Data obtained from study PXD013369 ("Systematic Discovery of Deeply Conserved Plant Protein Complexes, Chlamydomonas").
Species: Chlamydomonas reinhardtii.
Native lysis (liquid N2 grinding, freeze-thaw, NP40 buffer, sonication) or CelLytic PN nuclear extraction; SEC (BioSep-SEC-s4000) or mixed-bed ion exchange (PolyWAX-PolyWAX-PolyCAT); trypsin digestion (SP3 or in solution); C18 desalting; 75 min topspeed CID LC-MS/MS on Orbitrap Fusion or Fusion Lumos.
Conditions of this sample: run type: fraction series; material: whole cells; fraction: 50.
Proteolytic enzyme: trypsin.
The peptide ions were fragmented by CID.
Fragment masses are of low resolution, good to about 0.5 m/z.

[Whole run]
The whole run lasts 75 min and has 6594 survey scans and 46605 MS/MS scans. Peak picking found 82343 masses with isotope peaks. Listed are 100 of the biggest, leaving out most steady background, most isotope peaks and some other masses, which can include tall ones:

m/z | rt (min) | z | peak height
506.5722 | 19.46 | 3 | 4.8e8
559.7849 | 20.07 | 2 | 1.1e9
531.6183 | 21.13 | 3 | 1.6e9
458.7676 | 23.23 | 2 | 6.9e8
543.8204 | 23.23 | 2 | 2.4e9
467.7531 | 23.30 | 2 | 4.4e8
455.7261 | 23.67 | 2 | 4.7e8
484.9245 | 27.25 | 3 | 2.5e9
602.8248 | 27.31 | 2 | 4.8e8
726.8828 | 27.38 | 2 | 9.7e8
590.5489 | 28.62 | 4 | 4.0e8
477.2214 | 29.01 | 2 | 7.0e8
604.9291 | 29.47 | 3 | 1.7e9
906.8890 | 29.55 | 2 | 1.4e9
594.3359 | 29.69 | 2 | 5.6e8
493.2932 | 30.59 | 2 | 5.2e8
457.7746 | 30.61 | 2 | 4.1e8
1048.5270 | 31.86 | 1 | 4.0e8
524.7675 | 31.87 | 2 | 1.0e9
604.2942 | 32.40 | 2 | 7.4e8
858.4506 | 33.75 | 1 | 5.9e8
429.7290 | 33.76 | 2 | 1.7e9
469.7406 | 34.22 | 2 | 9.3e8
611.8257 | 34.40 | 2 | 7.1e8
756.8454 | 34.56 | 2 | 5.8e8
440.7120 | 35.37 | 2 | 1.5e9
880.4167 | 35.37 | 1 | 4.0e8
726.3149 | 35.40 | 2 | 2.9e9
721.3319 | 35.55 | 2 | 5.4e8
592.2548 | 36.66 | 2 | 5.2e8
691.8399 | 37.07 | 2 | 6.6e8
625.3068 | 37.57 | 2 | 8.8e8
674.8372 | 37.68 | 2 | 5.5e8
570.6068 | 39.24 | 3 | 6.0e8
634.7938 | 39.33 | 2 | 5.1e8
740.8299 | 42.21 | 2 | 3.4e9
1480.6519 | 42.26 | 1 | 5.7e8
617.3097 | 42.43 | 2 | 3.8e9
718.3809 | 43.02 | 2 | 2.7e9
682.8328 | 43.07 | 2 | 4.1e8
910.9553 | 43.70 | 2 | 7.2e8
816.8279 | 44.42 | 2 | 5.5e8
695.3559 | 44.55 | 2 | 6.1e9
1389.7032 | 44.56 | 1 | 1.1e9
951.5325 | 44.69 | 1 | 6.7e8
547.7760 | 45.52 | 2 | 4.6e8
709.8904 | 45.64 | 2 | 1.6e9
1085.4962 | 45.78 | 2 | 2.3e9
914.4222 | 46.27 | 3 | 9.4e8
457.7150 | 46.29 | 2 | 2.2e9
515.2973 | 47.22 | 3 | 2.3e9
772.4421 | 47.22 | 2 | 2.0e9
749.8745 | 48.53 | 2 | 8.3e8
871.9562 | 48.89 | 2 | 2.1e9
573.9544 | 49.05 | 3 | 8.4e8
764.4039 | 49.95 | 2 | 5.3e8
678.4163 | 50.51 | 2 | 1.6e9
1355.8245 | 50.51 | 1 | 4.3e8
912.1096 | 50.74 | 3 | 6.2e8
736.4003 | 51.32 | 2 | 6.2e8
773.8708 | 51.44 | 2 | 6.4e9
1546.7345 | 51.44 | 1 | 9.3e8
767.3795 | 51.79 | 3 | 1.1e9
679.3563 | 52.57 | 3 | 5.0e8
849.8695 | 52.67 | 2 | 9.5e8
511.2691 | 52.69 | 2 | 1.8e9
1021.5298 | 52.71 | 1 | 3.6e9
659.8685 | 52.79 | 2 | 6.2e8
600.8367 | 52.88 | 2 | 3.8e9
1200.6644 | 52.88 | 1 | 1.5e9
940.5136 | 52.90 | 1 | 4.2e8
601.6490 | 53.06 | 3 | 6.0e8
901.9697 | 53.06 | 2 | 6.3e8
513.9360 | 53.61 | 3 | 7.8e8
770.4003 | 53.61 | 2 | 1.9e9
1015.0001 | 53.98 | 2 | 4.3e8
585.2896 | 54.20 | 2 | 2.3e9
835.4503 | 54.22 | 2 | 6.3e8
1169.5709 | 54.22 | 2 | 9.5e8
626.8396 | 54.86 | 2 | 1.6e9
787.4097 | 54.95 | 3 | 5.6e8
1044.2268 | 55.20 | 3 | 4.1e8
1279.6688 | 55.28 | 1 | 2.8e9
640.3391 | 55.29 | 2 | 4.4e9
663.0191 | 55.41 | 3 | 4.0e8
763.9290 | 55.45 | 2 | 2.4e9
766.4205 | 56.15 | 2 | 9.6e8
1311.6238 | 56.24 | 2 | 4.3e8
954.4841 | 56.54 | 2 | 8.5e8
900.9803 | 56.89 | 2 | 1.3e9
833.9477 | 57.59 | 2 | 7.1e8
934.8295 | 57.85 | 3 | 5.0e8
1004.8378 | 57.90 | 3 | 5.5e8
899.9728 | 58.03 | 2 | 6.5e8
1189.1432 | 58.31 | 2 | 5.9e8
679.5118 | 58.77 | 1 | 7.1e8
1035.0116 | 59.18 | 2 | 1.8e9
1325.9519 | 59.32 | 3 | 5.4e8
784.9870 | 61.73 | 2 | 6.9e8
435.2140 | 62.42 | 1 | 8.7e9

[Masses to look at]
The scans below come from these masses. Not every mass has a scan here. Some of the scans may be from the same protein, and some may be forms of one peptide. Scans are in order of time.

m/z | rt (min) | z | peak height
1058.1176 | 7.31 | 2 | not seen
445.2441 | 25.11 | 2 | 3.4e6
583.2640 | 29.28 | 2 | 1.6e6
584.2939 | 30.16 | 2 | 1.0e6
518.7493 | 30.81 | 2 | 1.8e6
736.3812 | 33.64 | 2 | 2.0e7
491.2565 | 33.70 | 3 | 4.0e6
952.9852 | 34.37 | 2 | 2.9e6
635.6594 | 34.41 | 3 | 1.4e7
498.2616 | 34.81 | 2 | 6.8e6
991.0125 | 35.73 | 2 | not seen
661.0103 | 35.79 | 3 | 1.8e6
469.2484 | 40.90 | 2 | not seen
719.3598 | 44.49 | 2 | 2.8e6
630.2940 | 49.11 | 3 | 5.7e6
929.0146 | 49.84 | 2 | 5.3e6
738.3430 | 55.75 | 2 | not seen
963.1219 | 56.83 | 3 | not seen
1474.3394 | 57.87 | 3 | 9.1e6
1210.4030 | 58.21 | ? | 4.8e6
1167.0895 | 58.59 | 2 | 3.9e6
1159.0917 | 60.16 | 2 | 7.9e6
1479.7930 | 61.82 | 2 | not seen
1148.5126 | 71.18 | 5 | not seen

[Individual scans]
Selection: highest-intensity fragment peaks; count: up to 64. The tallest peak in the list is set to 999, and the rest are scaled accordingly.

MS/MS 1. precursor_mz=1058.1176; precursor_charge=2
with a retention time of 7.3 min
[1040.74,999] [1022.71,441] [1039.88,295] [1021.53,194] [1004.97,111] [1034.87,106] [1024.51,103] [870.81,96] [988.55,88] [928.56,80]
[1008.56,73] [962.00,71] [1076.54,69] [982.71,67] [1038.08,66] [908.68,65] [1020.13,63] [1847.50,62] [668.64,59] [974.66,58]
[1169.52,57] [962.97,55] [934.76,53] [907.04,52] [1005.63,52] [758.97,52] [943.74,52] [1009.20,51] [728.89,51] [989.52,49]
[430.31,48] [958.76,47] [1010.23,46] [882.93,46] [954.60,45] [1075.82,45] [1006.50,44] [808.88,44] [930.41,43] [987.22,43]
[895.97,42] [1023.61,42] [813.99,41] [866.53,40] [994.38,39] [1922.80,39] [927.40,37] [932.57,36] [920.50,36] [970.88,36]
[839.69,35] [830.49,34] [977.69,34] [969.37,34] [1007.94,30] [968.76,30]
Fragment matches: none
Likeliest peptide: no peptide assigned

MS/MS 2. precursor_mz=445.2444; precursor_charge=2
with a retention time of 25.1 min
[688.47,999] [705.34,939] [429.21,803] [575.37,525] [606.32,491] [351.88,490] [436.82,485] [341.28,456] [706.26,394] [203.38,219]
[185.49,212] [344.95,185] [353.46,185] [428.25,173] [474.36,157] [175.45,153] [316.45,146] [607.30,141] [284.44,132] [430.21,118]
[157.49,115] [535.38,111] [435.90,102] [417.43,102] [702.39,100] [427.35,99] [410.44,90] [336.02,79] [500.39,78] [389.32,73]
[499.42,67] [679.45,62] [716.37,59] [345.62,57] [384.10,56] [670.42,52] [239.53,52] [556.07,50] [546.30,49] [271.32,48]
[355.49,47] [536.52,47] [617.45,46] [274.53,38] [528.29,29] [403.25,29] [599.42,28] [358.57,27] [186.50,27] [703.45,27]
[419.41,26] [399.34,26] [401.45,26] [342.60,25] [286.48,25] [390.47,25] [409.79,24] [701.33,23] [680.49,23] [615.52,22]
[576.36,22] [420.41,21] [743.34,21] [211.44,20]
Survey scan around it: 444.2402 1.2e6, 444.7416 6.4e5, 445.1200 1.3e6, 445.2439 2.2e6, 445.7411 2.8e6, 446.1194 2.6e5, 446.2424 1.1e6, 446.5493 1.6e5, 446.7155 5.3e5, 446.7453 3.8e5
Fragment matches: [(535.38, "y5"), (606.32, "y6 +A"), (705.34, "y7 +V"), (353.46, "y7++"), (284.44, "b3 +ALV"), (355.49, "b4 +A"), (743.34, "b8"), (271.32, "y3-H2O"), (536.52, "y5 13C"), (607.30, "y6 13C"), (706.26, "y7 13C")]
Likeliest peptide: ALVADMAAK - firm, 98%
Protein: Large ribosomal subunit protein uL15/eL18 domain-containing protein (CHLRE_14g612450v5, A0A2K3CXF2)

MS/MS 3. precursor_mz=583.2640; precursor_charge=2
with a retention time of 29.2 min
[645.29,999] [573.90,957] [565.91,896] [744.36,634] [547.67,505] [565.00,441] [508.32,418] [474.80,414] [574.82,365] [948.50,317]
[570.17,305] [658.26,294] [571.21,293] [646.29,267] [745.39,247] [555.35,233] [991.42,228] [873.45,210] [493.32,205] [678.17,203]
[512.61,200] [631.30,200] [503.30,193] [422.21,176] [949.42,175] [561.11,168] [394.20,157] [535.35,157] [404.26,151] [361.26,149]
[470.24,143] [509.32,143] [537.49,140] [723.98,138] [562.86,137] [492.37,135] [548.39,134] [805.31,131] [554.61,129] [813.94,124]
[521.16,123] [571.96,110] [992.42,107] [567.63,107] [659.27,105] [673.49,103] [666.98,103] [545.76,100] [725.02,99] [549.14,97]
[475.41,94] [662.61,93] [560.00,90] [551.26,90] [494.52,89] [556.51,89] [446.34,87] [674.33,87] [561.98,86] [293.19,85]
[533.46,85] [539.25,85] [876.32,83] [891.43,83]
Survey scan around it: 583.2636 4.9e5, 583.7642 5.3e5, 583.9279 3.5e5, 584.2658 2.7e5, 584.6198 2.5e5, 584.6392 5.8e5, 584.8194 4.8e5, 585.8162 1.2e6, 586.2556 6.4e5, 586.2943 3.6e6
Fragment matches: [(361.26, "y3 +ADR"), (508.32, "y4 +F"), (645.29, "y5 +H"), (744.36, "y6 +V"), (891.43, "y7 +F"), (446.34, "y7++"), (948.50, "y8 +G"), (474.80, "y8++"), (422.21, "b4"), (521.16, "b5 +V"), (658.26, "b6 +H"), (805.31, "b7 +F"), (876.32, "b8 +A"), (991.42, "b9 +D"), (873.45, "y7-H2O"), (503.30, "b5-H2O"), (394.20, "a4"), (573.90, "prec-H2O++"), (509.32, "y4 13C"), (646.29, "y5 13C"), (659.27, "b6 13C"), (745.39, "y6 13C"), (949.42, "y8 13C"), (992.42, "b9 13C")]
Likeliest peptide: GC[Carbamidomethyl]GFVHFADR - firm, 99%
Protein: RRM domain-containing protein (CHLRE_16g652900v5, A0A2K3CSY9)

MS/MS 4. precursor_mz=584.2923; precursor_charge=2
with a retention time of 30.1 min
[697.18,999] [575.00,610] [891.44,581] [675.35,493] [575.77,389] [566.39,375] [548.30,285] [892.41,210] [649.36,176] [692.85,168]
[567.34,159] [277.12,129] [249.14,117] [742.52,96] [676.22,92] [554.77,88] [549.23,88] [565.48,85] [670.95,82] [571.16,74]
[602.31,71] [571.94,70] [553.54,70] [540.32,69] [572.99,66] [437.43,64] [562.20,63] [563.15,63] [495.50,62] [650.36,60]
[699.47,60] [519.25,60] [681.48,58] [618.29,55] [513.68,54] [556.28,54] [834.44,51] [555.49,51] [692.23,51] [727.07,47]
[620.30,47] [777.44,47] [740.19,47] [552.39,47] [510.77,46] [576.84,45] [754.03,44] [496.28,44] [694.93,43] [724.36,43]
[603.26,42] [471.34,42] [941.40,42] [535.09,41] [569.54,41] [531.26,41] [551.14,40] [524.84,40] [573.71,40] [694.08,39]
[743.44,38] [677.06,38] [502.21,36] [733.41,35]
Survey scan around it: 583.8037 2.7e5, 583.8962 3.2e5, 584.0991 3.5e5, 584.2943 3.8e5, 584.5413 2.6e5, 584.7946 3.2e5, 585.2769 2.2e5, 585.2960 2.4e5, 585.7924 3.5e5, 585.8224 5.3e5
Fragment matches: [(548.30, "y4"), (649.36, "y5 +T"), (777.44, "y6 +Q"), (834.44, "y7 +G"), (891.44, "y8 +G"), (277.12, "b2 +FE"), (519.25, "b5 +GGQ"), (620.30, "b6 +T"), (531.26, "y4-NH3"), (502.21, "b5-NH3"), (602.31, "b6-H2O"), (249.14, "a2"), (575.00, "prec-H2O++"), (549.23, "y4 13C"), (650.36, "y5 13C"), (892.41, "y8 13C")]
Likeliest peptide: FEGGQTPLYR - firm, 99%
Protein: Large ribosomal subunit protein uL15/eL18 domain-containing protein (CHLRE_14g612450v5, A0A2K3CXF2)

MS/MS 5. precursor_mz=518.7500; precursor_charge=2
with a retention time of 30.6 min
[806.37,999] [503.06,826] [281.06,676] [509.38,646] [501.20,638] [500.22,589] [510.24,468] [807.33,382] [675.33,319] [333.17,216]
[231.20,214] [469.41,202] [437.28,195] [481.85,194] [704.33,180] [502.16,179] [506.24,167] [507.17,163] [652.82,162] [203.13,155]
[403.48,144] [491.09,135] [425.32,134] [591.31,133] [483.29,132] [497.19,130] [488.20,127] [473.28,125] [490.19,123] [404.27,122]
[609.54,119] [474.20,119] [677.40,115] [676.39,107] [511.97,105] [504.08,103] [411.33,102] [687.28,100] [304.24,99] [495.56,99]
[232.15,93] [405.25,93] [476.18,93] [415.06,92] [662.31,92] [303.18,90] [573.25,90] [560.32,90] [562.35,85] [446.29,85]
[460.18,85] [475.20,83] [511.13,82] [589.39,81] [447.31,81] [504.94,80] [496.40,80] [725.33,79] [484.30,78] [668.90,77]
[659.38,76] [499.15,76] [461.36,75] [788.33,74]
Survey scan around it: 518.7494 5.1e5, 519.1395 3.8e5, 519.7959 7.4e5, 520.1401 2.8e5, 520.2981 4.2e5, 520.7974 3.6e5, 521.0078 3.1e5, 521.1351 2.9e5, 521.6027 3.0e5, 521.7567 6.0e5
Fragment matches: [(232.15, "y2 +GR"), (333.17, "y3 +T"), (446.29, "y4 +I"), (560.32, "y5 +N"), (281.06, "y5++"), (675.33, "y6 +D"), (806.37, "y7 +M"), (469.41, "y8++ +M"), (231.20, "b2 +VM"), (591.31, "b5 +MDN"), (704.33, "b6 +I"), (573.25, "b5-H2O"), (687.28, "b6-NH3"), (203.13, "a2"), (509.38, "prec-H2O++"), (676.39, "y6 13C"), (807.33, "y7 13C")]
Likeliest peptide: VMMDNITGR - firm, 99%
Protein: RRM domain-containing protein (CHLRE_16g652900v5, A0A2K3CSY9)

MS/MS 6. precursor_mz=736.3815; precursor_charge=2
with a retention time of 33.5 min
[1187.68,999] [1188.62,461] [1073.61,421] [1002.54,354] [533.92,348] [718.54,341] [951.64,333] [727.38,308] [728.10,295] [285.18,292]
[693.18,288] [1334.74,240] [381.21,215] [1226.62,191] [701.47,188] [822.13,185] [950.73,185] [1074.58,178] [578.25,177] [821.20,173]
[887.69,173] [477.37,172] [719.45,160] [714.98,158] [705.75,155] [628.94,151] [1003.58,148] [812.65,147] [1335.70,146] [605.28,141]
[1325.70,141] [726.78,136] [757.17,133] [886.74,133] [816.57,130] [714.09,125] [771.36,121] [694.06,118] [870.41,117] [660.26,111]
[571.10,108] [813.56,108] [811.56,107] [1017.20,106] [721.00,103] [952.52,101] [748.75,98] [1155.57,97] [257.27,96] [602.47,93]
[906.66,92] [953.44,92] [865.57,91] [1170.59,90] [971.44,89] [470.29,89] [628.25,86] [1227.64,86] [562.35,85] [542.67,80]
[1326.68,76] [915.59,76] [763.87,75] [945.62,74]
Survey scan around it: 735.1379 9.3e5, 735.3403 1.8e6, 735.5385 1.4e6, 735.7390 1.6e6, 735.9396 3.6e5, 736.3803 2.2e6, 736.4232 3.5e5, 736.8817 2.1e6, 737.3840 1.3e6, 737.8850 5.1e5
Fragment matches: [(602.47, "y6"), (701.47, "y7 +V"), (816.57, "y8 +D"), (945.62, "y9 +E"), (1002.54, "y10 +G"), (1073.61, "y11 +A"), (1187.68, "y12 +N"), (1334.74, "y13 +F"), (285.18, "b2 +HF"), (470.29, "b4 +NA"), (771.36, "b7 +GED"), (870.41, "b8 +V"), (971.44, "b9 +T"), (1155.57, "b11 +LA"), (1226.62, "b12 +A"), (1325.70, "b13 +V"), (1170.59, "y12-NH3"), (381.21, "b3-H2O"), (533.92, "b10-H2O++"), (257.27, "a2"), (628.25, "a6"), (727.38, "prec-H2O++"), (1003.58, "y10 13C"), (1074.58, "y11 13C"), (1188.62, "y12 13C"), (1227.64, "b12 13C"), (1326.68, "b13 13C"), (1335.70, "y13 13C")]
Likeliest peptide: HFNAGEDVTLAAVK - firm, 99%
Protein: Large ribosomal subunit protein uL15/eL18 domain-containing protein (CHLRE_14g612450v5, A0A2K3CXF2)

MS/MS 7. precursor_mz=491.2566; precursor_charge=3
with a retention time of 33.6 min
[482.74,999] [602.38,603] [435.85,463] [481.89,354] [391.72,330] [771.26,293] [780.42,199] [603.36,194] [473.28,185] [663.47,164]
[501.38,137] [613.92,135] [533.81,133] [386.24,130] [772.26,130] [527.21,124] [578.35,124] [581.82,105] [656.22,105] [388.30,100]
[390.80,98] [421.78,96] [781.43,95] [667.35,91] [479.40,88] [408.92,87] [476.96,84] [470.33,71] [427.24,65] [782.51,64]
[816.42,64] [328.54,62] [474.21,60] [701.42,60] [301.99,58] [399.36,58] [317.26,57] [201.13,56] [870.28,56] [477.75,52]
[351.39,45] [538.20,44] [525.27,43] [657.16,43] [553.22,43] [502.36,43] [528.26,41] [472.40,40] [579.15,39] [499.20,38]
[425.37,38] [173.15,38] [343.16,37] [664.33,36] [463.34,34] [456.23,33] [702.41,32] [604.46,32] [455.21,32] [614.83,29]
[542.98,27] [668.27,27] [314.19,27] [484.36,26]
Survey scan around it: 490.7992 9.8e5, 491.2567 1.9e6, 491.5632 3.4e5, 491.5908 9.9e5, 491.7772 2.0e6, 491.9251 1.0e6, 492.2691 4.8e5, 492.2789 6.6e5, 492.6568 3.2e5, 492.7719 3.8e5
Same neutral mass as scan 6, at another charge and at about the same time. Recurring here: that scan's b4, b7, b8, y6, y7 and y8.
Fragment matches: [(317.26, "y3 +AVK"), (388.30, "y4 +A"), (501.38, "y5 +L"), (602.38, "y6 +T"), (701.42, "y7 +V"), (351.39, "y7++"), (816.42, "y8 +D"), (408.92, "y8++"), (473.28, "y9++ +E"), (470.33, "b4"), (527.21, "b5 +G"), (656.22, "b6 +E"), (771.26, "b7 +D"), (386.24, "b7++"), (870.28, "b8 +V"), (435.85, "b8++"), (578.35, "b11++ +TLA"), (613.92, "b12++ +A"), (663.47, "b13++ +V"), (533.81, "b10-H2O++"), (502.36, "y5 13C"), (603.36, "y6 13C"), (657.16, "b6 13C"), (702.41, "y7 13C"), (772.26, "b7 13C")]
Likeliest peptide: HFNAGEDVTLAAVK - firm, 99%
Protein: Large ribosomal subunit protein uL15/eL18 domain-containing protein (CHLRE_14g612450v5, A0A2K3CXF2)

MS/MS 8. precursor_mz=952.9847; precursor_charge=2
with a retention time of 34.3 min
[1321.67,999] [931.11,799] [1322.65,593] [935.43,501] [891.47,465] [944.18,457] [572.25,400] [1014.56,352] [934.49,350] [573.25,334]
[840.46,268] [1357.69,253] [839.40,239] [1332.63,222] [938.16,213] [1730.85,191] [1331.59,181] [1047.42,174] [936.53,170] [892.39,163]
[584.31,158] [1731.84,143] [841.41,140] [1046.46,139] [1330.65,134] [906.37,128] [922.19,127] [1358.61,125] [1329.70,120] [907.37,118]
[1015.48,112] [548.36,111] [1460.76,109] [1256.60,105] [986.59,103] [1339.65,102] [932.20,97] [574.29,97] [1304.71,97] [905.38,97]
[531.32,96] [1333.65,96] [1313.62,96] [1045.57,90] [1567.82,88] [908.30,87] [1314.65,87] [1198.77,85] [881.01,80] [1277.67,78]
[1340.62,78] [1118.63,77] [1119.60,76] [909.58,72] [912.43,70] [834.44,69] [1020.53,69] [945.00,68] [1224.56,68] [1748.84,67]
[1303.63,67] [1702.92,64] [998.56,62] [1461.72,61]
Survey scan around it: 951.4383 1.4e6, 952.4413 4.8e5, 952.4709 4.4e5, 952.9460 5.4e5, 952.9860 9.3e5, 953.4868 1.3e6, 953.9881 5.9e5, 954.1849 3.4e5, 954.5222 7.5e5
Relative to scan 4, the neutral mass is about 737.38 Da heavier. Recurring here: that scan's y4, y7 and y8. Shifted by that mass: that scan's b2 to 1014.56 (b10 here), b5 to 1256.60 (b13 here), b6 to 1357.69 (b14 here).
Fragment matches: [(548.36, "y4"), (834.44, "y7 +GQT"), (891.47, "y8 +G"), (1020.53, "y9 +E"), (1224.56, "y11 +GF"), (1321.67, "y12 +P"), (881.01, "y16++"), (909.58, "y17++ +G"), (584.31, "b6"), (1014.56, "b10"), (1256.60, "b13 +GGQ"), (1357.69, "b14 +T"), (1567.82, "b16 +PL"), (1730.85, "b17 +Y"), (531.32, "y4-NH3"), (1303.63, "y12-H2O"), (1304.71, "y12-NH3"), (1460.76, "y13-NH3"), (1339.65, "b14-H2O"), (1329.70, "a14"), (1702.92, "a17"), (944.18, "prec-H2O++"), (892.39, "y8 13C"), (1015.48, "b10 13C"), (1322.65, "y12 13C"), (1358.61, "b14 13C"), (1461.72, "y13-NH3 13C"), (1731.84, "b17 13C")]
Likeliest peptide: SGPSVRPGFEGGQTPLYR - firm, 99%
Protein: Large ribosomal subunit protein uL15/eL18 domain-containing protein (CHLRE_14g612450v5, A0A2K3CXF2)

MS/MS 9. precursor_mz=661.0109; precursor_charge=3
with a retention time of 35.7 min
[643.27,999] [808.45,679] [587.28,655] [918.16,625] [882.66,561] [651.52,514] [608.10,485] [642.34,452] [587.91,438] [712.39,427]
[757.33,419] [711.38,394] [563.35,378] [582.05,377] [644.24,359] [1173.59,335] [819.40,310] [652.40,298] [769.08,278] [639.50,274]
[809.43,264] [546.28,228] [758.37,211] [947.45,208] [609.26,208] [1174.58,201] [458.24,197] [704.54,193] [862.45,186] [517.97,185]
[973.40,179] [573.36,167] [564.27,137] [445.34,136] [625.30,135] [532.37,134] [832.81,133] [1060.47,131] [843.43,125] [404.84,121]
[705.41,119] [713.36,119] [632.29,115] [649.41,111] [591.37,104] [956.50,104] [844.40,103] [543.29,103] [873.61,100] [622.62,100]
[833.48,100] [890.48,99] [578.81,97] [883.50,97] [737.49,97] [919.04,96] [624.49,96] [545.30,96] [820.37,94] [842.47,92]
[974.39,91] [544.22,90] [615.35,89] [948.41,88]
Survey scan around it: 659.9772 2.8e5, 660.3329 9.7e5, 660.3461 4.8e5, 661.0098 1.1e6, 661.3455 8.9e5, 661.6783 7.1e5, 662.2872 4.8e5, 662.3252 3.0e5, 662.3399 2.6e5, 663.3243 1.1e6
Fragment matches: [(445.34, "y4"), (573.36, "y5 +Q"), (819.40, "y7 +DM"), (890.48, "y8 +A"), (947.45, "y9 +G"), (1173.59, "y11 +PE"), (587.28, "y11++"), (737.49, "b7"), (808.45, "b8 +A"), (404.84, "b8++"), (517.97, "b10++ +PE"), (546.28, "b11++ +G"), (582.05, "b12++ +A"), (639.50, "b13++ +D"), (769.08, "b15++ +MQ"), (832.81, "b16++ +Q"), (882.66, "b17++ +V"), (918.16, "b18++ +A"), (809.43, "b8 13C"), (820.37, "y7 13C"), (948.41, "y9 13C"), (1174.58, "y11 13C")]
Likeliest peptide: RPLLAADAPEGADMQQVAK - firm, 99%
Protein: shikimate kinase (CHLRE_10g436350v5, A0A2K3DA77)

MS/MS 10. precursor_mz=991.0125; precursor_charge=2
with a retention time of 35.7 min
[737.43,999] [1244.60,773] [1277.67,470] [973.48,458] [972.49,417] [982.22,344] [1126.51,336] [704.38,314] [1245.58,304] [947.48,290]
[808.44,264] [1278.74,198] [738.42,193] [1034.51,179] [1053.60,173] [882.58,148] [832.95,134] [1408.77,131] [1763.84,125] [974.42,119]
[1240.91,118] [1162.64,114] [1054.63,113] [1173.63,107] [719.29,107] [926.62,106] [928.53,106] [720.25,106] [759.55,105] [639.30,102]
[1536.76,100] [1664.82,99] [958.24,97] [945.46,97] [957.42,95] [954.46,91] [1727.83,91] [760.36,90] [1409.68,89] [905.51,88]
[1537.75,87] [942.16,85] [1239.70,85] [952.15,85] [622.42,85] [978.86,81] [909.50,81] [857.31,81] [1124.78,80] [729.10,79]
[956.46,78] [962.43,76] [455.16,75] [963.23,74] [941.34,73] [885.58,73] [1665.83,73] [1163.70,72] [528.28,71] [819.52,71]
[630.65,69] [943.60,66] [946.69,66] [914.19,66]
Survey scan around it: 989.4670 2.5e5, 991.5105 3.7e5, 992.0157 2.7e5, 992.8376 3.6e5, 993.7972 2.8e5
Same neutral mass as scan 9, in a different charge state and at about the same time. The peaks in common include that scan's b7, b8, b13++, b16++, b17++, y7, y9 and y11.
Fragment matches: [(704.38, "y6"), (819.52, "y7 +D"), (947.48, "y9 +GA"), (1173.63, "y11 +PE"), (1244.60, "y12 +A"), (1727.83, "y17"), (622.42, "b6"), (737.43, "b7 +D"), (808.44, "b8 +A"), (905.51, "b9 +P"), (1034.51, "b10 +E"), (1162.64, "b12 +GA"), (1277.67, "b13 +D"), (639.30, "b13++"), (1408.77, "b14 +M"), (1536.76, "b15 +Q"), (1664.82, "b16 +Q"), (832.95, "b16++"), (1763.84, "b17 +V"), (882.58, "b17++"), (719.29, "b7-H2O"), (982.22, "prec-H2O++"), (738.42, "b7 13C"), (1163.70, "b12 13C"), (1245.58, "y12 13C"), (1278.74, "b13 13C"), (1409.68, "b14 13C"), (1537.75, "b15 13C"), (1665.83, "b16 13C")]
Likeliest peptide: RPLLAADAPEGADMQQVAK - firm, 99%
Protein: shikimate kinase (CHLRE_10g436350v5, A0A2K3DA77)

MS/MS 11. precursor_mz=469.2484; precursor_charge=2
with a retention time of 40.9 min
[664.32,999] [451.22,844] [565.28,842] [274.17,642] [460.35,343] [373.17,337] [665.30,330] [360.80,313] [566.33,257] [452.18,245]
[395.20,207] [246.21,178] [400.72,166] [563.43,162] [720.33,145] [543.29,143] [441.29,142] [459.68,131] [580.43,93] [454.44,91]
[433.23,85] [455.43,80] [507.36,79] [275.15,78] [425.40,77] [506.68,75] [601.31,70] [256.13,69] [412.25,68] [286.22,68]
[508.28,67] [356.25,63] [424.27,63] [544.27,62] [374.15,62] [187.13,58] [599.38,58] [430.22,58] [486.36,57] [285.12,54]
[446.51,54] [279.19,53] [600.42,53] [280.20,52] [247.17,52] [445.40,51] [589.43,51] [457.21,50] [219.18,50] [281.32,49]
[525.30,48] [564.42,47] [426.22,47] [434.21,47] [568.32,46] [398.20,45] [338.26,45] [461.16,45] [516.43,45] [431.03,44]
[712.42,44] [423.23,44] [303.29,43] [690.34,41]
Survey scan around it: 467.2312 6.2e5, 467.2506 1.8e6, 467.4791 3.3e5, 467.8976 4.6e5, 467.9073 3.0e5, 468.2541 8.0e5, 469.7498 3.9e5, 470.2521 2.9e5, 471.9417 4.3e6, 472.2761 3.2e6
Fragment matches: [(395.20, "y3 +YGR"), (565.28, "y5 +GL"), (664.32, "y6 +V"), (274.17, "b2 +SW"), (373.17, "b3 +V"), (430.22, "b4 +G"), (543.29, "b5 +L"), (256.13, "b2-H2O"), (412.25, "b4-H2O"), (525.30, "b5-H2O"), (246.21, "a2"), (460.35, "prec-H2O++"), (374.15, "b3 13C"), (544.27, "b5 13C"), (566.33, "y5 13C"), (665.30, "y6 13C")]
Likeliest peptide: SWVGLYGR - firm, 99%
Protein: Proteasome assembly chaperone 2 (CHLRE_09g399589v5, A0A2K3DEW0)

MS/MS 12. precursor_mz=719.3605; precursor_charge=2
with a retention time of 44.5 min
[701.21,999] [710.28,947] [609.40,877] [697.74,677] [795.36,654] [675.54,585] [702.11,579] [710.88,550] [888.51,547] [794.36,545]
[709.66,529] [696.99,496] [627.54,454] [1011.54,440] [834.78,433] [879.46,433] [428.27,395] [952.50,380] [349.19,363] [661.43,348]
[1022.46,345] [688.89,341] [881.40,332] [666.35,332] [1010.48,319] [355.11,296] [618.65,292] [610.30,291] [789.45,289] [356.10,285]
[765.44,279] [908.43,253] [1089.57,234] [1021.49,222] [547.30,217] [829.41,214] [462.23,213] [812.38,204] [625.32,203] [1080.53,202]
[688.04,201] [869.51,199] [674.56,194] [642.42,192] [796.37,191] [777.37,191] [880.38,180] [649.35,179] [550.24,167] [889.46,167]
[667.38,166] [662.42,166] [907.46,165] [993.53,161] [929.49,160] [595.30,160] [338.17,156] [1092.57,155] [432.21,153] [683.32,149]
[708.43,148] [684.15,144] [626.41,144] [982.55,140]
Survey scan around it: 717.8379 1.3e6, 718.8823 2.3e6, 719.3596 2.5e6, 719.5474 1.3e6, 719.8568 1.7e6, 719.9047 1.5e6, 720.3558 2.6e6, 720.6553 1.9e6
Fragment matches: [(349.19, "y3 +SSR"), (462.23, "y4 +I"), (609.40, "y5 +F"), (708.43, "y6 +V"), (765.44, "y7 +G"), (879.46, "y8 +N"), (1010.48, "y9 +M"), (627.54, "y11++ +NE"), (428.27, "b4"), (829.41, "b8"), (1089.57, "b10 +FI"), (993.53, "y9-NH3"), (812.38, "b8-NH3"), (710.28, "prec-H2O++"), (610.30, "y5 13C"), (880.38, "y8 13C")]
Likeliest peptide: ALNEMNGVFISSR - firm, 99%
Protein: RRM domain-containing protein (CHLRE_16g652900v5, A0A2K3CSY9)

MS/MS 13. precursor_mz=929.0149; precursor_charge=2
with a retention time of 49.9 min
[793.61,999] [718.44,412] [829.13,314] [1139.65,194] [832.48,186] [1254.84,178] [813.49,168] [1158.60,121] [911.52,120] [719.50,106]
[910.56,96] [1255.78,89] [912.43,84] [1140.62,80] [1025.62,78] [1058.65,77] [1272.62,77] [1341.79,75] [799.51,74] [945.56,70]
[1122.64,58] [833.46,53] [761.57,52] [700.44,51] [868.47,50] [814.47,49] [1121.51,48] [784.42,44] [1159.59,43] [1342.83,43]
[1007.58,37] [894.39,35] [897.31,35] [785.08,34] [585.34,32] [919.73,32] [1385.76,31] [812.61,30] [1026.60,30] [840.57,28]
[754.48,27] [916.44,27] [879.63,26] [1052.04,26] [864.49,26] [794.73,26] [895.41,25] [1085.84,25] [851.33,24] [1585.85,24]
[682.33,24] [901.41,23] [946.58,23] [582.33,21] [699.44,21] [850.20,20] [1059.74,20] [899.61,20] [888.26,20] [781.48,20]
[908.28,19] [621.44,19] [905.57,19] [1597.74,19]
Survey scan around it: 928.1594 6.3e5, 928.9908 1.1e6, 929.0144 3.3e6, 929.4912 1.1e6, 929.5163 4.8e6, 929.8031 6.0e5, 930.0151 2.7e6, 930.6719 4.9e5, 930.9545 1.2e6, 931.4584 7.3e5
Fragment matches: [(621.44, "y5"), (718.44, "y6 +P"), (832.48, "y7 +N"), (945.56, "y8 +L"), (1058.65, "y9 +L"), (1254.84, "y11 +PV"), (1341.79, "y12 +S"), (1585.85, "y14 +PM[Oxidation]"), (793.61, "y14++"), (829.13, "y15++ +A"), (879.63, "y16++ +T"), (799.51, "b8"), (1025.62, "b10 +LL"), (1139.65, "b11 +N"), (585.34, "b6-H2O"), (682.33, "b7-H2O"), (781.48, "b8-H2O"), (1007.58, "b10-H2O"), (1122.64, "b11-NH3"), (719.50, "y6 13C"), (833.46, "y7 13C"), (946.58, "y8 13C"), (1026.60, "b10 13C"), (1059.74, "y9 13C"), (1140.62, "b11 13C"), (1255.78, "y11 13C"), (1342.83, "y12 13C")]
Likeliest peptide: VTAPM[Oxidation]SPVLLNPPLTYK - firm, 99%
Protein: CHRD domain-containing protein (CHLRE_12g533100v5, A0A2K3D4Y5)

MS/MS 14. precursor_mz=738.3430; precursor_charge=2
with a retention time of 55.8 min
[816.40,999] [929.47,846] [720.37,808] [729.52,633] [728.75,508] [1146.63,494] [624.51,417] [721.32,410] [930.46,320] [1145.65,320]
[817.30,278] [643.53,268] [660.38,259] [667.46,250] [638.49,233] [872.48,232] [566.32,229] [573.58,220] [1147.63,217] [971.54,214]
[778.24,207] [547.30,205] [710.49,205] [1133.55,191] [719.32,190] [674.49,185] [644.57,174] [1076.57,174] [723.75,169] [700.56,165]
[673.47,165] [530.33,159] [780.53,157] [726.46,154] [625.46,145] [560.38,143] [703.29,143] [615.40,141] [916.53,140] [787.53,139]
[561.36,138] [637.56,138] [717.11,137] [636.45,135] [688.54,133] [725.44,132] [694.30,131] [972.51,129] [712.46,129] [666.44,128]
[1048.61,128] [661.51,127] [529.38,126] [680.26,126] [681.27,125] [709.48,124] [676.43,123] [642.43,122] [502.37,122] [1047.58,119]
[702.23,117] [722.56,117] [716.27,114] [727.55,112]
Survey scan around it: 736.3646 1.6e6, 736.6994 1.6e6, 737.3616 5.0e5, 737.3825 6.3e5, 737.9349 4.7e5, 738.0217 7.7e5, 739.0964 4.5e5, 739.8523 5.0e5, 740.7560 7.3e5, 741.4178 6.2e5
Fragment matches: [(566.32, "y4"), (816.40, "y6 +SY"), (929.47, "y7 +L"), (1076.57, "y8 +F"), (1133.55, "y9 +G"), (624.51, "y10++ +N"), (547.30, "b5"), (660.38, "b6 +L"), (529.38, "b5-H2O"), (729.52, "prec-H2O++"), (661.51, "b6 13C"), (817.30, "y6 13C"), (930.46, "y7 13C")]
Likeliest peptide: DLNGFLSYDEFR - firm, 99%
Protein: Dynein 18 kDa light chain, flagellar outer arm (Q39584)

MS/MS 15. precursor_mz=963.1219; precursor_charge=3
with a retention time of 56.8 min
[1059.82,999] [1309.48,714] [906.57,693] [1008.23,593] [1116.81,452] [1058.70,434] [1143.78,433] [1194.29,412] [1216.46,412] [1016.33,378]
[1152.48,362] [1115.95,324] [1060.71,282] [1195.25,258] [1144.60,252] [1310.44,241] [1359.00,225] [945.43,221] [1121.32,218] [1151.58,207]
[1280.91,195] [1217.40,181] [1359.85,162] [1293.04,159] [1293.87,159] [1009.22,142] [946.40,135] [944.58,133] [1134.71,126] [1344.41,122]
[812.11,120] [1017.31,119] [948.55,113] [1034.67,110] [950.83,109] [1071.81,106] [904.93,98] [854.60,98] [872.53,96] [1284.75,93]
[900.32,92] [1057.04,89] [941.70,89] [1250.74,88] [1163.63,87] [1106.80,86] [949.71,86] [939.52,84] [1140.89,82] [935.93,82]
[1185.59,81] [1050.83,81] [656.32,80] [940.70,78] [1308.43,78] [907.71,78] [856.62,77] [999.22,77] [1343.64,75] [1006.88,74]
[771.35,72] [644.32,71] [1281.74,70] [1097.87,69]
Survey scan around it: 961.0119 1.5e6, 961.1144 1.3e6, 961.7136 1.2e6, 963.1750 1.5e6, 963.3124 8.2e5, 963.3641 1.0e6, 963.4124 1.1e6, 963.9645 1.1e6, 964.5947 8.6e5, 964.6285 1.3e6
Fragment matches: [(1008.23, "y17++"), (1058.70, "y18++ +T"), (1143.78, "y20++ +GL"), (1194.29, "y21++ +T"), (1250.74, "y22++ +L"), (1308.43, "y23++ +D"), (1343.64, "y24++ +A"), (771.35, "b8"), (872.53, "b9 +T"), (1163.63, "b12 +PGH"), (1284.75, "b23++")]
Likeliest peptide: AEADLTGLTPGHPYPWEEDFDLLGDK selected as M+1 - good, 90%
Protein: shikimate kinase (CHLRE_10g436350v5, A0A2K3DA77)

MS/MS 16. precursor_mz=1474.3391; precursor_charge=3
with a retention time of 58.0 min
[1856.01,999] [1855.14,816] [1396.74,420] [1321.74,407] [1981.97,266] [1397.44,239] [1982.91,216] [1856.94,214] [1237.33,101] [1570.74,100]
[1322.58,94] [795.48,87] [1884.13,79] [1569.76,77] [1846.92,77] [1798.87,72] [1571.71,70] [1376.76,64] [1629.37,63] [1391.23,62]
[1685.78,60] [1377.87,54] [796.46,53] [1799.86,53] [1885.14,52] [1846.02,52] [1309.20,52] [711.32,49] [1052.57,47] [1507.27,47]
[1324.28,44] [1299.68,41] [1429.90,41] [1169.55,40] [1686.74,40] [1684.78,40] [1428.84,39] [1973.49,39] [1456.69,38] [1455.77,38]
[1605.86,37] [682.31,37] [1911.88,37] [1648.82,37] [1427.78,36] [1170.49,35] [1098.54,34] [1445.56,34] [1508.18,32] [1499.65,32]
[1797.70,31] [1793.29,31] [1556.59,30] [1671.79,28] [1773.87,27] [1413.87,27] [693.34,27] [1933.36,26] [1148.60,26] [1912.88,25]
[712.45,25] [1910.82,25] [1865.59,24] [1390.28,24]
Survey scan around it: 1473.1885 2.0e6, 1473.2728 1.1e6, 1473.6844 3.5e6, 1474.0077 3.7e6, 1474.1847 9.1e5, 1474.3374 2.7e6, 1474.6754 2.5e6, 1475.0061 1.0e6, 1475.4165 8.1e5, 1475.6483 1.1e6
Fragment matches: none
Likeliest peptide: none found

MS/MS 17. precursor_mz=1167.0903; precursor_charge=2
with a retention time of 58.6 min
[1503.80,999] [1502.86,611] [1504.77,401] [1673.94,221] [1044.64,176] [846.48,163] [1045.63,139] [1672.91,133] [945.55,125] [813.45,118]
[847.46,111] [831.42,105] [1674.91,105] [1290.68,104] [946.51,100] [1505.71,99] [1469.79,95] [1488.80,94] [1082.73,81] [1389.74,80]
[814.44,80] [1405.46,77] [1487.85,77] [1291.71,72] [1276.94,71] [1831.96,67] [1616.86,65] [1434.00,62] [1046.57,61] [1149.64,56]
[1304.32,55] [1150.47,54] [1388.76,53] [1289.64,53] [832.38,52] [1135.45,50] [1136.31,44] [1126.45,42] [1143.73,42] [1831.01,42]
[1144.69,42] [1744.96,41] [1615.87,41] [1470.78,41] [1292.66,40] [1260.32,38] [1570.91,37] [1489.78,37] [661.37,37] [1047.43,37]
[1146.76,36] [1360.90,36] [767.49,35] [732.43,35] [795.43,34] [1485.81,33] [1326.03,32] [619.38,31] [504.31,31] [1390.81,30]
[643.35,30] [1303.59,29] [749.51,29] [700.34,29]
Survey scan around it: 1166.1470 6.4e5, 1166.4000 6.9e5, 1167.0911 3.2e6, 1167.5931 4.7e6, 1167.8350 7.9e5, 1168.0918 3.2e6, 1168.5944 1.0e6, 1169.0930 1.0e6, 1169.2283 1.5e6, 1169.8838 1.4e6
Fragment matches: [(504.31, "y4"), (619.38, "y5 +D"), (732.43, "y6 +L"), (846.48, "y7 +N"), (945.55, "y8 +V"), (1044.64, "y9 +V"), (1143.73, "y10 +V"), (1290.68, "y11 +F"), (1502.86, "y13 +PD"), (1615.87, "y14 +L"), (1672.91, "y15 +G"), (1831.01, "y17 +SA"), (661.37, "b8"), (831.42, "b10 +GL"), (1289.64, "b14"), (1487.85, "b16 +VV"), (1485.81, "y13-NH3"), (643.35, "b8-H2O"), (700.34, "b9-H2O"), (813.45, "b10-H2O"), (1469.79, "b16-H2O"), (832.38, "b10 13C"), (847.46, "y7 13C"), (1045.63, "y9 13C"), (1291.71, "y11 13C"), (1470.78, "b16-H2O 13C")]
Likeliest peptide: GIAGGM[Oxidation]SAGLPDFVVVNLDDLEK - firm, 99%
Protein: Large ribosomal subunit protein uL15/eL18 domain-containing protein (CHLRE_14g612450v5, A0A2K3CXF2)

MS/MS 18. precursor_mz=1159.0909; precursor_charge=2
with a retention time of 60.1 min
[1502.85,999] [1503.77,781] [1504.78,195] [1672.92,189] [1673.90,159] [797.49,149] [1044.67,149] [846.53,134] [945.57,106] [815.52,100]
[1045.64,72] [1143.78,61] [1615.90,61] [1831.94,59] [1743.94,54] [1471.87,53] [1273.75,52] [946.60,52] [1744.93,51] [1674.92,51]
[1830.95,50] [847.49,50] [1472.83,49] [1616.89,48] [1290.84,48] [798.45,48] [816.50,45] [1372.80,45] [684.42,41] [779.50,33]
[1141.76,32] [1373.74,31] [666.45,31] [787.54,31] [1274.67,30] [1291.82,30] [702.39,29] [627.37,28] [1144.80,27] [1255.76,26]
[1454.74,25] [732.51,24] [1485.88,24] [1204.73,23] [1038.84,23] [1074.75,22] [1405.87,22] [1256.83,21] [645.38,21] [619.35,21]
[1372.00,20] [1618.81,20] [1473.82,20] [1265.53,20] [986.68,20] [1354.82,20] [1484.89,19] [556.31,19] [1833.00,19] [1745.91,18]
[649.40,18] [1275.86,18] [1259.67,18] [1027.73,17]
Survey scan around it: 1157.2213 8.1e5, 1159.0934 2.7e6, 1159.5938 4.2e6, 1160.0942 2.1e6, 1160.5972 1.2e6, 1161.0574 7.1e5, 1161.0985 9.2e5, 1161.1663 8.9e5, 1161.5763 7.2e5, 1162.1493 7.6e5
Compared with scan 17, the neutral mass is about 16.00 Da lighter. Recurring here: that scan's y8, y9, y10, y11, y13, y14, y15 and y17. Shifted by that mass: that scan's b8 to 645.38, b10 to 815.52, b16 to 1471.87.
Fragment matches: [(619.35, "y5"), (732.51, "y6 +L"), (846.53, "y7 +N"), (945.57, "y8 +V"), (1044.67, "y9 +V"), (1143.78, "y10 +V"), (1290.84, "y11 +F"), (1405.87, "y12 +D"), (1502.85, "y13 +P"), (1615.90, "y14 +L"), (1672.92, "y15 +G"), (1743.94, "y16 +A"), (1830.95, "y17 +S"), (1038.84, "y20++ +GGM"), (645.38, "b8"), (702.39, "b9 +G"), (815.52, "b10 +L"), (1372.80, "b15"), (1471.87, "b16 +V"), (1484.89, "y13-H2O"), (1485.88, "y13-NH3"), (556.31, "b7-H2O"), (627.37, "b8-H2O"), (684.42, "b9-H2O"), (797.49, "b10-H2O"), (1255.76, "b14-H2O"), (1354.82, "b15-H2O"), (787.54, "a10"), (816.50, "b10 13C"), (847.49, "y7 13C"), (946.60, "y8 13C"), (1045.64, "y9 13C"), (1144.80, "y10 13C"), (1256.83, "b14-H2O 13C"), (1291.82, "y11 13C"), (1373.74, "b15 13C"), (1472.83, "b16 13C"), (1503.77, "y13 13C"), (1616.89, "y14 13C"), (1673.90, "y15 13C"), (1744.93, "y16 13C"), (1831.94, "y17 13C")]
Likeliest peptide: GIAGGMSAGLPDFVVVNLDDLEK - firm, 99%
Protein: Large ribosomal subunit protein uL15/eL18 domain-containing protein (CHLRE_14g612450v5, A0A2K3CXF2)

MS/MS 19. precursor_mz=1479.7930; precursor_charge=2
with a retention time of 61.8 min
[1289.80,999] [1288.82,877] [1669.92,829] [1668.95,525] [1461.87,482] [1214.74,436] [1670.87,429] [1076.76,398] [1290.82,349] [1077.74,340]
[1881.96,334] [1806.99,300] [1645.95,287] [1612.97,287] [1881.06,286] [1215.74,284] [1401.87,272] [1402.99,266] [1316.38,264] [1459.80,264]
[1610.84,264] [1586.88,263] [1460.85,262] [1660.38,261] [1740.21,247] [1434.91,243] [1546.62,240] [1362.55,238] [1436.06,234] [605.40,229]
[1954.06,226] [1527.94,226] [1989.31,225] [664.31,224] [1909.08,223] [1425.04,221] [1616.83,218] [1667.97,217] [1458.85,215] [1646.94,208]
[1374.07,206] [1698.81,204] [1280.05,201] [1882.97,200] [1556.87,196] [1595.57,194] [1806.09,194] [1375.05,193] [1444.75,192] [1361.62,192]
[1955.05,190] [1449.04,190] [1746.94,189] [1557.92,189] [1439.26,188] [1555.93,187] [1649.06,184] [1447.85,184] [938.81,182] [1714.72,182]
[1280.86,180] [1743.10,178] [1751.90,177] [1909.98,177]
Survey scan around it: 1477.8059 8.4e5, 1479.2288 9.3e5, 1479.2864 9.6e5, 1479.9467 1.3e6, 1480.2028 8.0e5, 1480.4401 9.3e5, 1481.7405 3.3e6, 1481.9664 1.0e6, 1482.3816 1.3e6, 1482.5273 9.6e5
Fragment matches: [(664.31, "y6"), (1668.95, "y15"), (1881.06, "y17 +PD"), (1076.76, "b9"), (1288.82, "b11 +PD"), (1458.85, "b13 +IG"), (1806.09, "b16 +PSY"), (1527.94, "a14"), (1401.87, "b12 or y12"), (1555.93, "y14 or b14"), (1077.74, "b9 13C"), (1881.96, "y17 13C")]
Likeliest peptide: GYLNLFLVRPDIGPSYFNLILEGSMK selected as M+2 - tentative, 40% or GYLN[Deamidated]LFLVRPDIGPSYFNLILEGSMK selected as M+1 - speculative, 10%
The extra dalton could be deamidation or an isotope peak.
Protein: CHRD domain-containing protein (CHLRE_12g533100v5, A0A2K3D4Y5), if the peptide is right

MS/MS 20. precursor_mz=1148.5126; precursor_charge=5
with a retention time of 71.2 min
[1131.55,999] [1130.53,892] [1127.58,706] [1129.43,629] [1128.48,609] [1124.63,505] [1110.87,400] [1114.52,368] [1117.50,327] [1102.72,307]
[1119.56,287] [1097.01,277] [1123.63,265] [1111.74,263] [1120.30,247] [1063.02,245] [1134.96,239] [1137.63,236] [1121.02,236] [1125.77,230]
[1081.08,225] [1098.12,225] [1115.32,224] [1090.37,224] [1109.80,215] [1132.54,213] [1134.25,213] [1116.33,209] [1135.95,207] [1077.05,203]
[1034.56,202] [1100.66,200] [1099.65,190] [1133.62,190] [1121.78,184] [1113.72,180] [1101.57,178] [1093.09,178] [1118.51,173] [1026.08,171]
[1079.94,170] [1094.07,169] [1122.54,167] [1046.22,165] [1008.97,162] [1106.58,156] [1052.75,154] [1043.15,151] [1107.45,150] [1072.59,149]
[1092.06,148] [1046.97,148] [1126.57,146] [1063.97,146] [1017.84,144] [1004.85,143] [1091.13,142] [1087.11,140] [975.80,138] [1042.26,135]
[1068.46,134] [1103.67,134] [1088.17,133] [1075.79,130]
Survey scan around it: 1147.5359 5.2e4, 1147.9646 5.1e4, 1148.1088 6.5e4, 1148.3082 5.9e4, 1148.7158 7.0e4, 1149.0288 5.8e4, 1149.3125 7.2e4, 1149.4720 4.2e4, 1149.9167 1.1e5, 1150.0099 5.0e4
Fragment matches: none
Likeliest peptide: unknown

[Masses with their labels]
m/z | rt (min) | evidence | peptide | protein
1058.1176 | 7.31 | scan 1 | unknown | -
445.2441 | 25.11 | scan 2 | ALVADMAAK | Large ribosomal subunit protein uL15/eL18 domain-containing protein (A0A2K3CXF2)
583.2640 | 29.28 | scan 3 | GC[Carbamidomethyl]GFVHFADR | RRM domain-containing protein (A0A2K3CSY9)
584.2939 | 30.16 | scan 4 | FEGGQTPLYR | Large ribosomal subunit protein uL15/eL18 domain-containing protein (A0A2K3CXF2)
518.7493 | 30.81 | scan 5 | VMMDNITGR | RRM domain-containing protein (A0A2K3CSY9)
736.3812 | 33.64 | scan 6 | HFNAGEDVTLAAVK | Large ribosomal subunit protein uL15/eL18 domain-containing protein (A0A2K3CXF2)
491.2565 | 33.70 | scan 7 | HFNAGEDVTLAAVK | Large ribosomal subunit protein uL15/eL18 domain-containing protein (A0A2K3CXF2)
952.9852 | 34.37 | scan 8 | SGPSVRPGFEGGQTPLYR | Large ribosomal subunit protein uL15/eL18 domain-containing protein (A0A2K3CXF2)
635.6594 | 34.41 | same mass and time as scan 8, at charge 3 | SGPSVRPGFEGGQTPLYR | Large ribosomal subunit protein uL15/eL18 domain-containing protein (A0A2K3CXF2)
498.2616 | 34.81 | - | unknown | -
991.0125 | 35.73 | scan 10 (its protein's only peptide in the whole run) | RPLLAADAPEGADMQQVAK | shikimate kinase (A0A2K3DA77) (rests on one peptide)
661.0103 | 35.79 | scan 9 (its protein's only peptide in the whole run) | RPLLAADAPEGADMQQVAK | shikimate kinase (A0A2K3DA77) (rests on one peptide)
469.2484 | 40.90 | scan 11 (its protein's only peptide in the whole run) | SWVGLYGR | Proteasome assembly chaperone 2 (A0A2K3DEW0) (rests on one peptide)
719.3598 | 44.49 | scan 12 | ALNEMNGVFISSR | RRM domain-containing protein (A0A2K3CSY9)
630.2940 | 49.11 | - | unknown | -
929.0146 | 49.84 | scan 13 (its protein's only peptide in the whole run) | VTAPM[Oxidation]SPVLLNPPLTYK | CHRD domain-containing protein (A0A2K3D4Y5) (rests on one peptide)
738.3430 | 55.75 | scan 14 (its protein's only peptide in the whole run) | DLNGFLSYDEFR | Dynein 18 kDa light chain, flagellar outer arm (Q39584) (rests on one peptide)
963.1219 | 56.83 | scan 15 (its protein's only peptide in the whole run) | AEADLTGLTPGHPYPWEEDFDLLGDK selected as M+1 | shikimate kinase (A0A2K3DA77) (rests on one peptide)
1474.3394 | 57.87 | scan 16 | unknown | -
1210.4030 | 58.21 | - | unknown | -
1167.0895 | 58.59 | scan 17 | GIAGGM[Oxidation]SAGLPDFVVVNLDDLEK | Large ribosomal subunit protein uL15/eL18 domain-containing protein (A0A2K3CXF2)
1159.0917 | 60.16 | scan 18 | GIAGGMSAGLPDFVVVNLDDLEK | Large ribosomal subunit protein uL15/eL18 domain-containing protein (A0A2K3CXF2)
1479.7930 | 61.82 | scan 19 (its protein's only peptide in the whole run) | GYLNLFLVRPDIGPSYFNLILEGSMK selected as M+2 (only a guess) | CHRD domain-containing protein (A0A2K3D4Y5), if the peptide is right (rests on one peptide)
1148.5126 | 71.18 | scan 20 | unknown | -

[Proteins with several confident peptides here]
- Scans 2, 4, 6, 7, 8, 17 and 18: 5 peptides of Large ribosomal subunit protein uL15/eL18 domain-containing protein (CHLRE_14g612450v5, A0A2K3CXF2). These scans cover residues 73-90, 97-133 and 198-206 of its 246 residues.
- Scans 3, 5 and 12: 3 peptides of RRM domain-containing protein (CHLRE_16g652900v5, A0A2K3CSY9). These scans cover residues 44-52, 70-82 and 155-164 of its 320 residues.
- Scans 9, 10 and 15: 2 peptides of shikimate kinase (CHLRE_10g436350v5, A0A2K3DA77). These scans cover residues 64-89 and 221-239 of its 332 residues.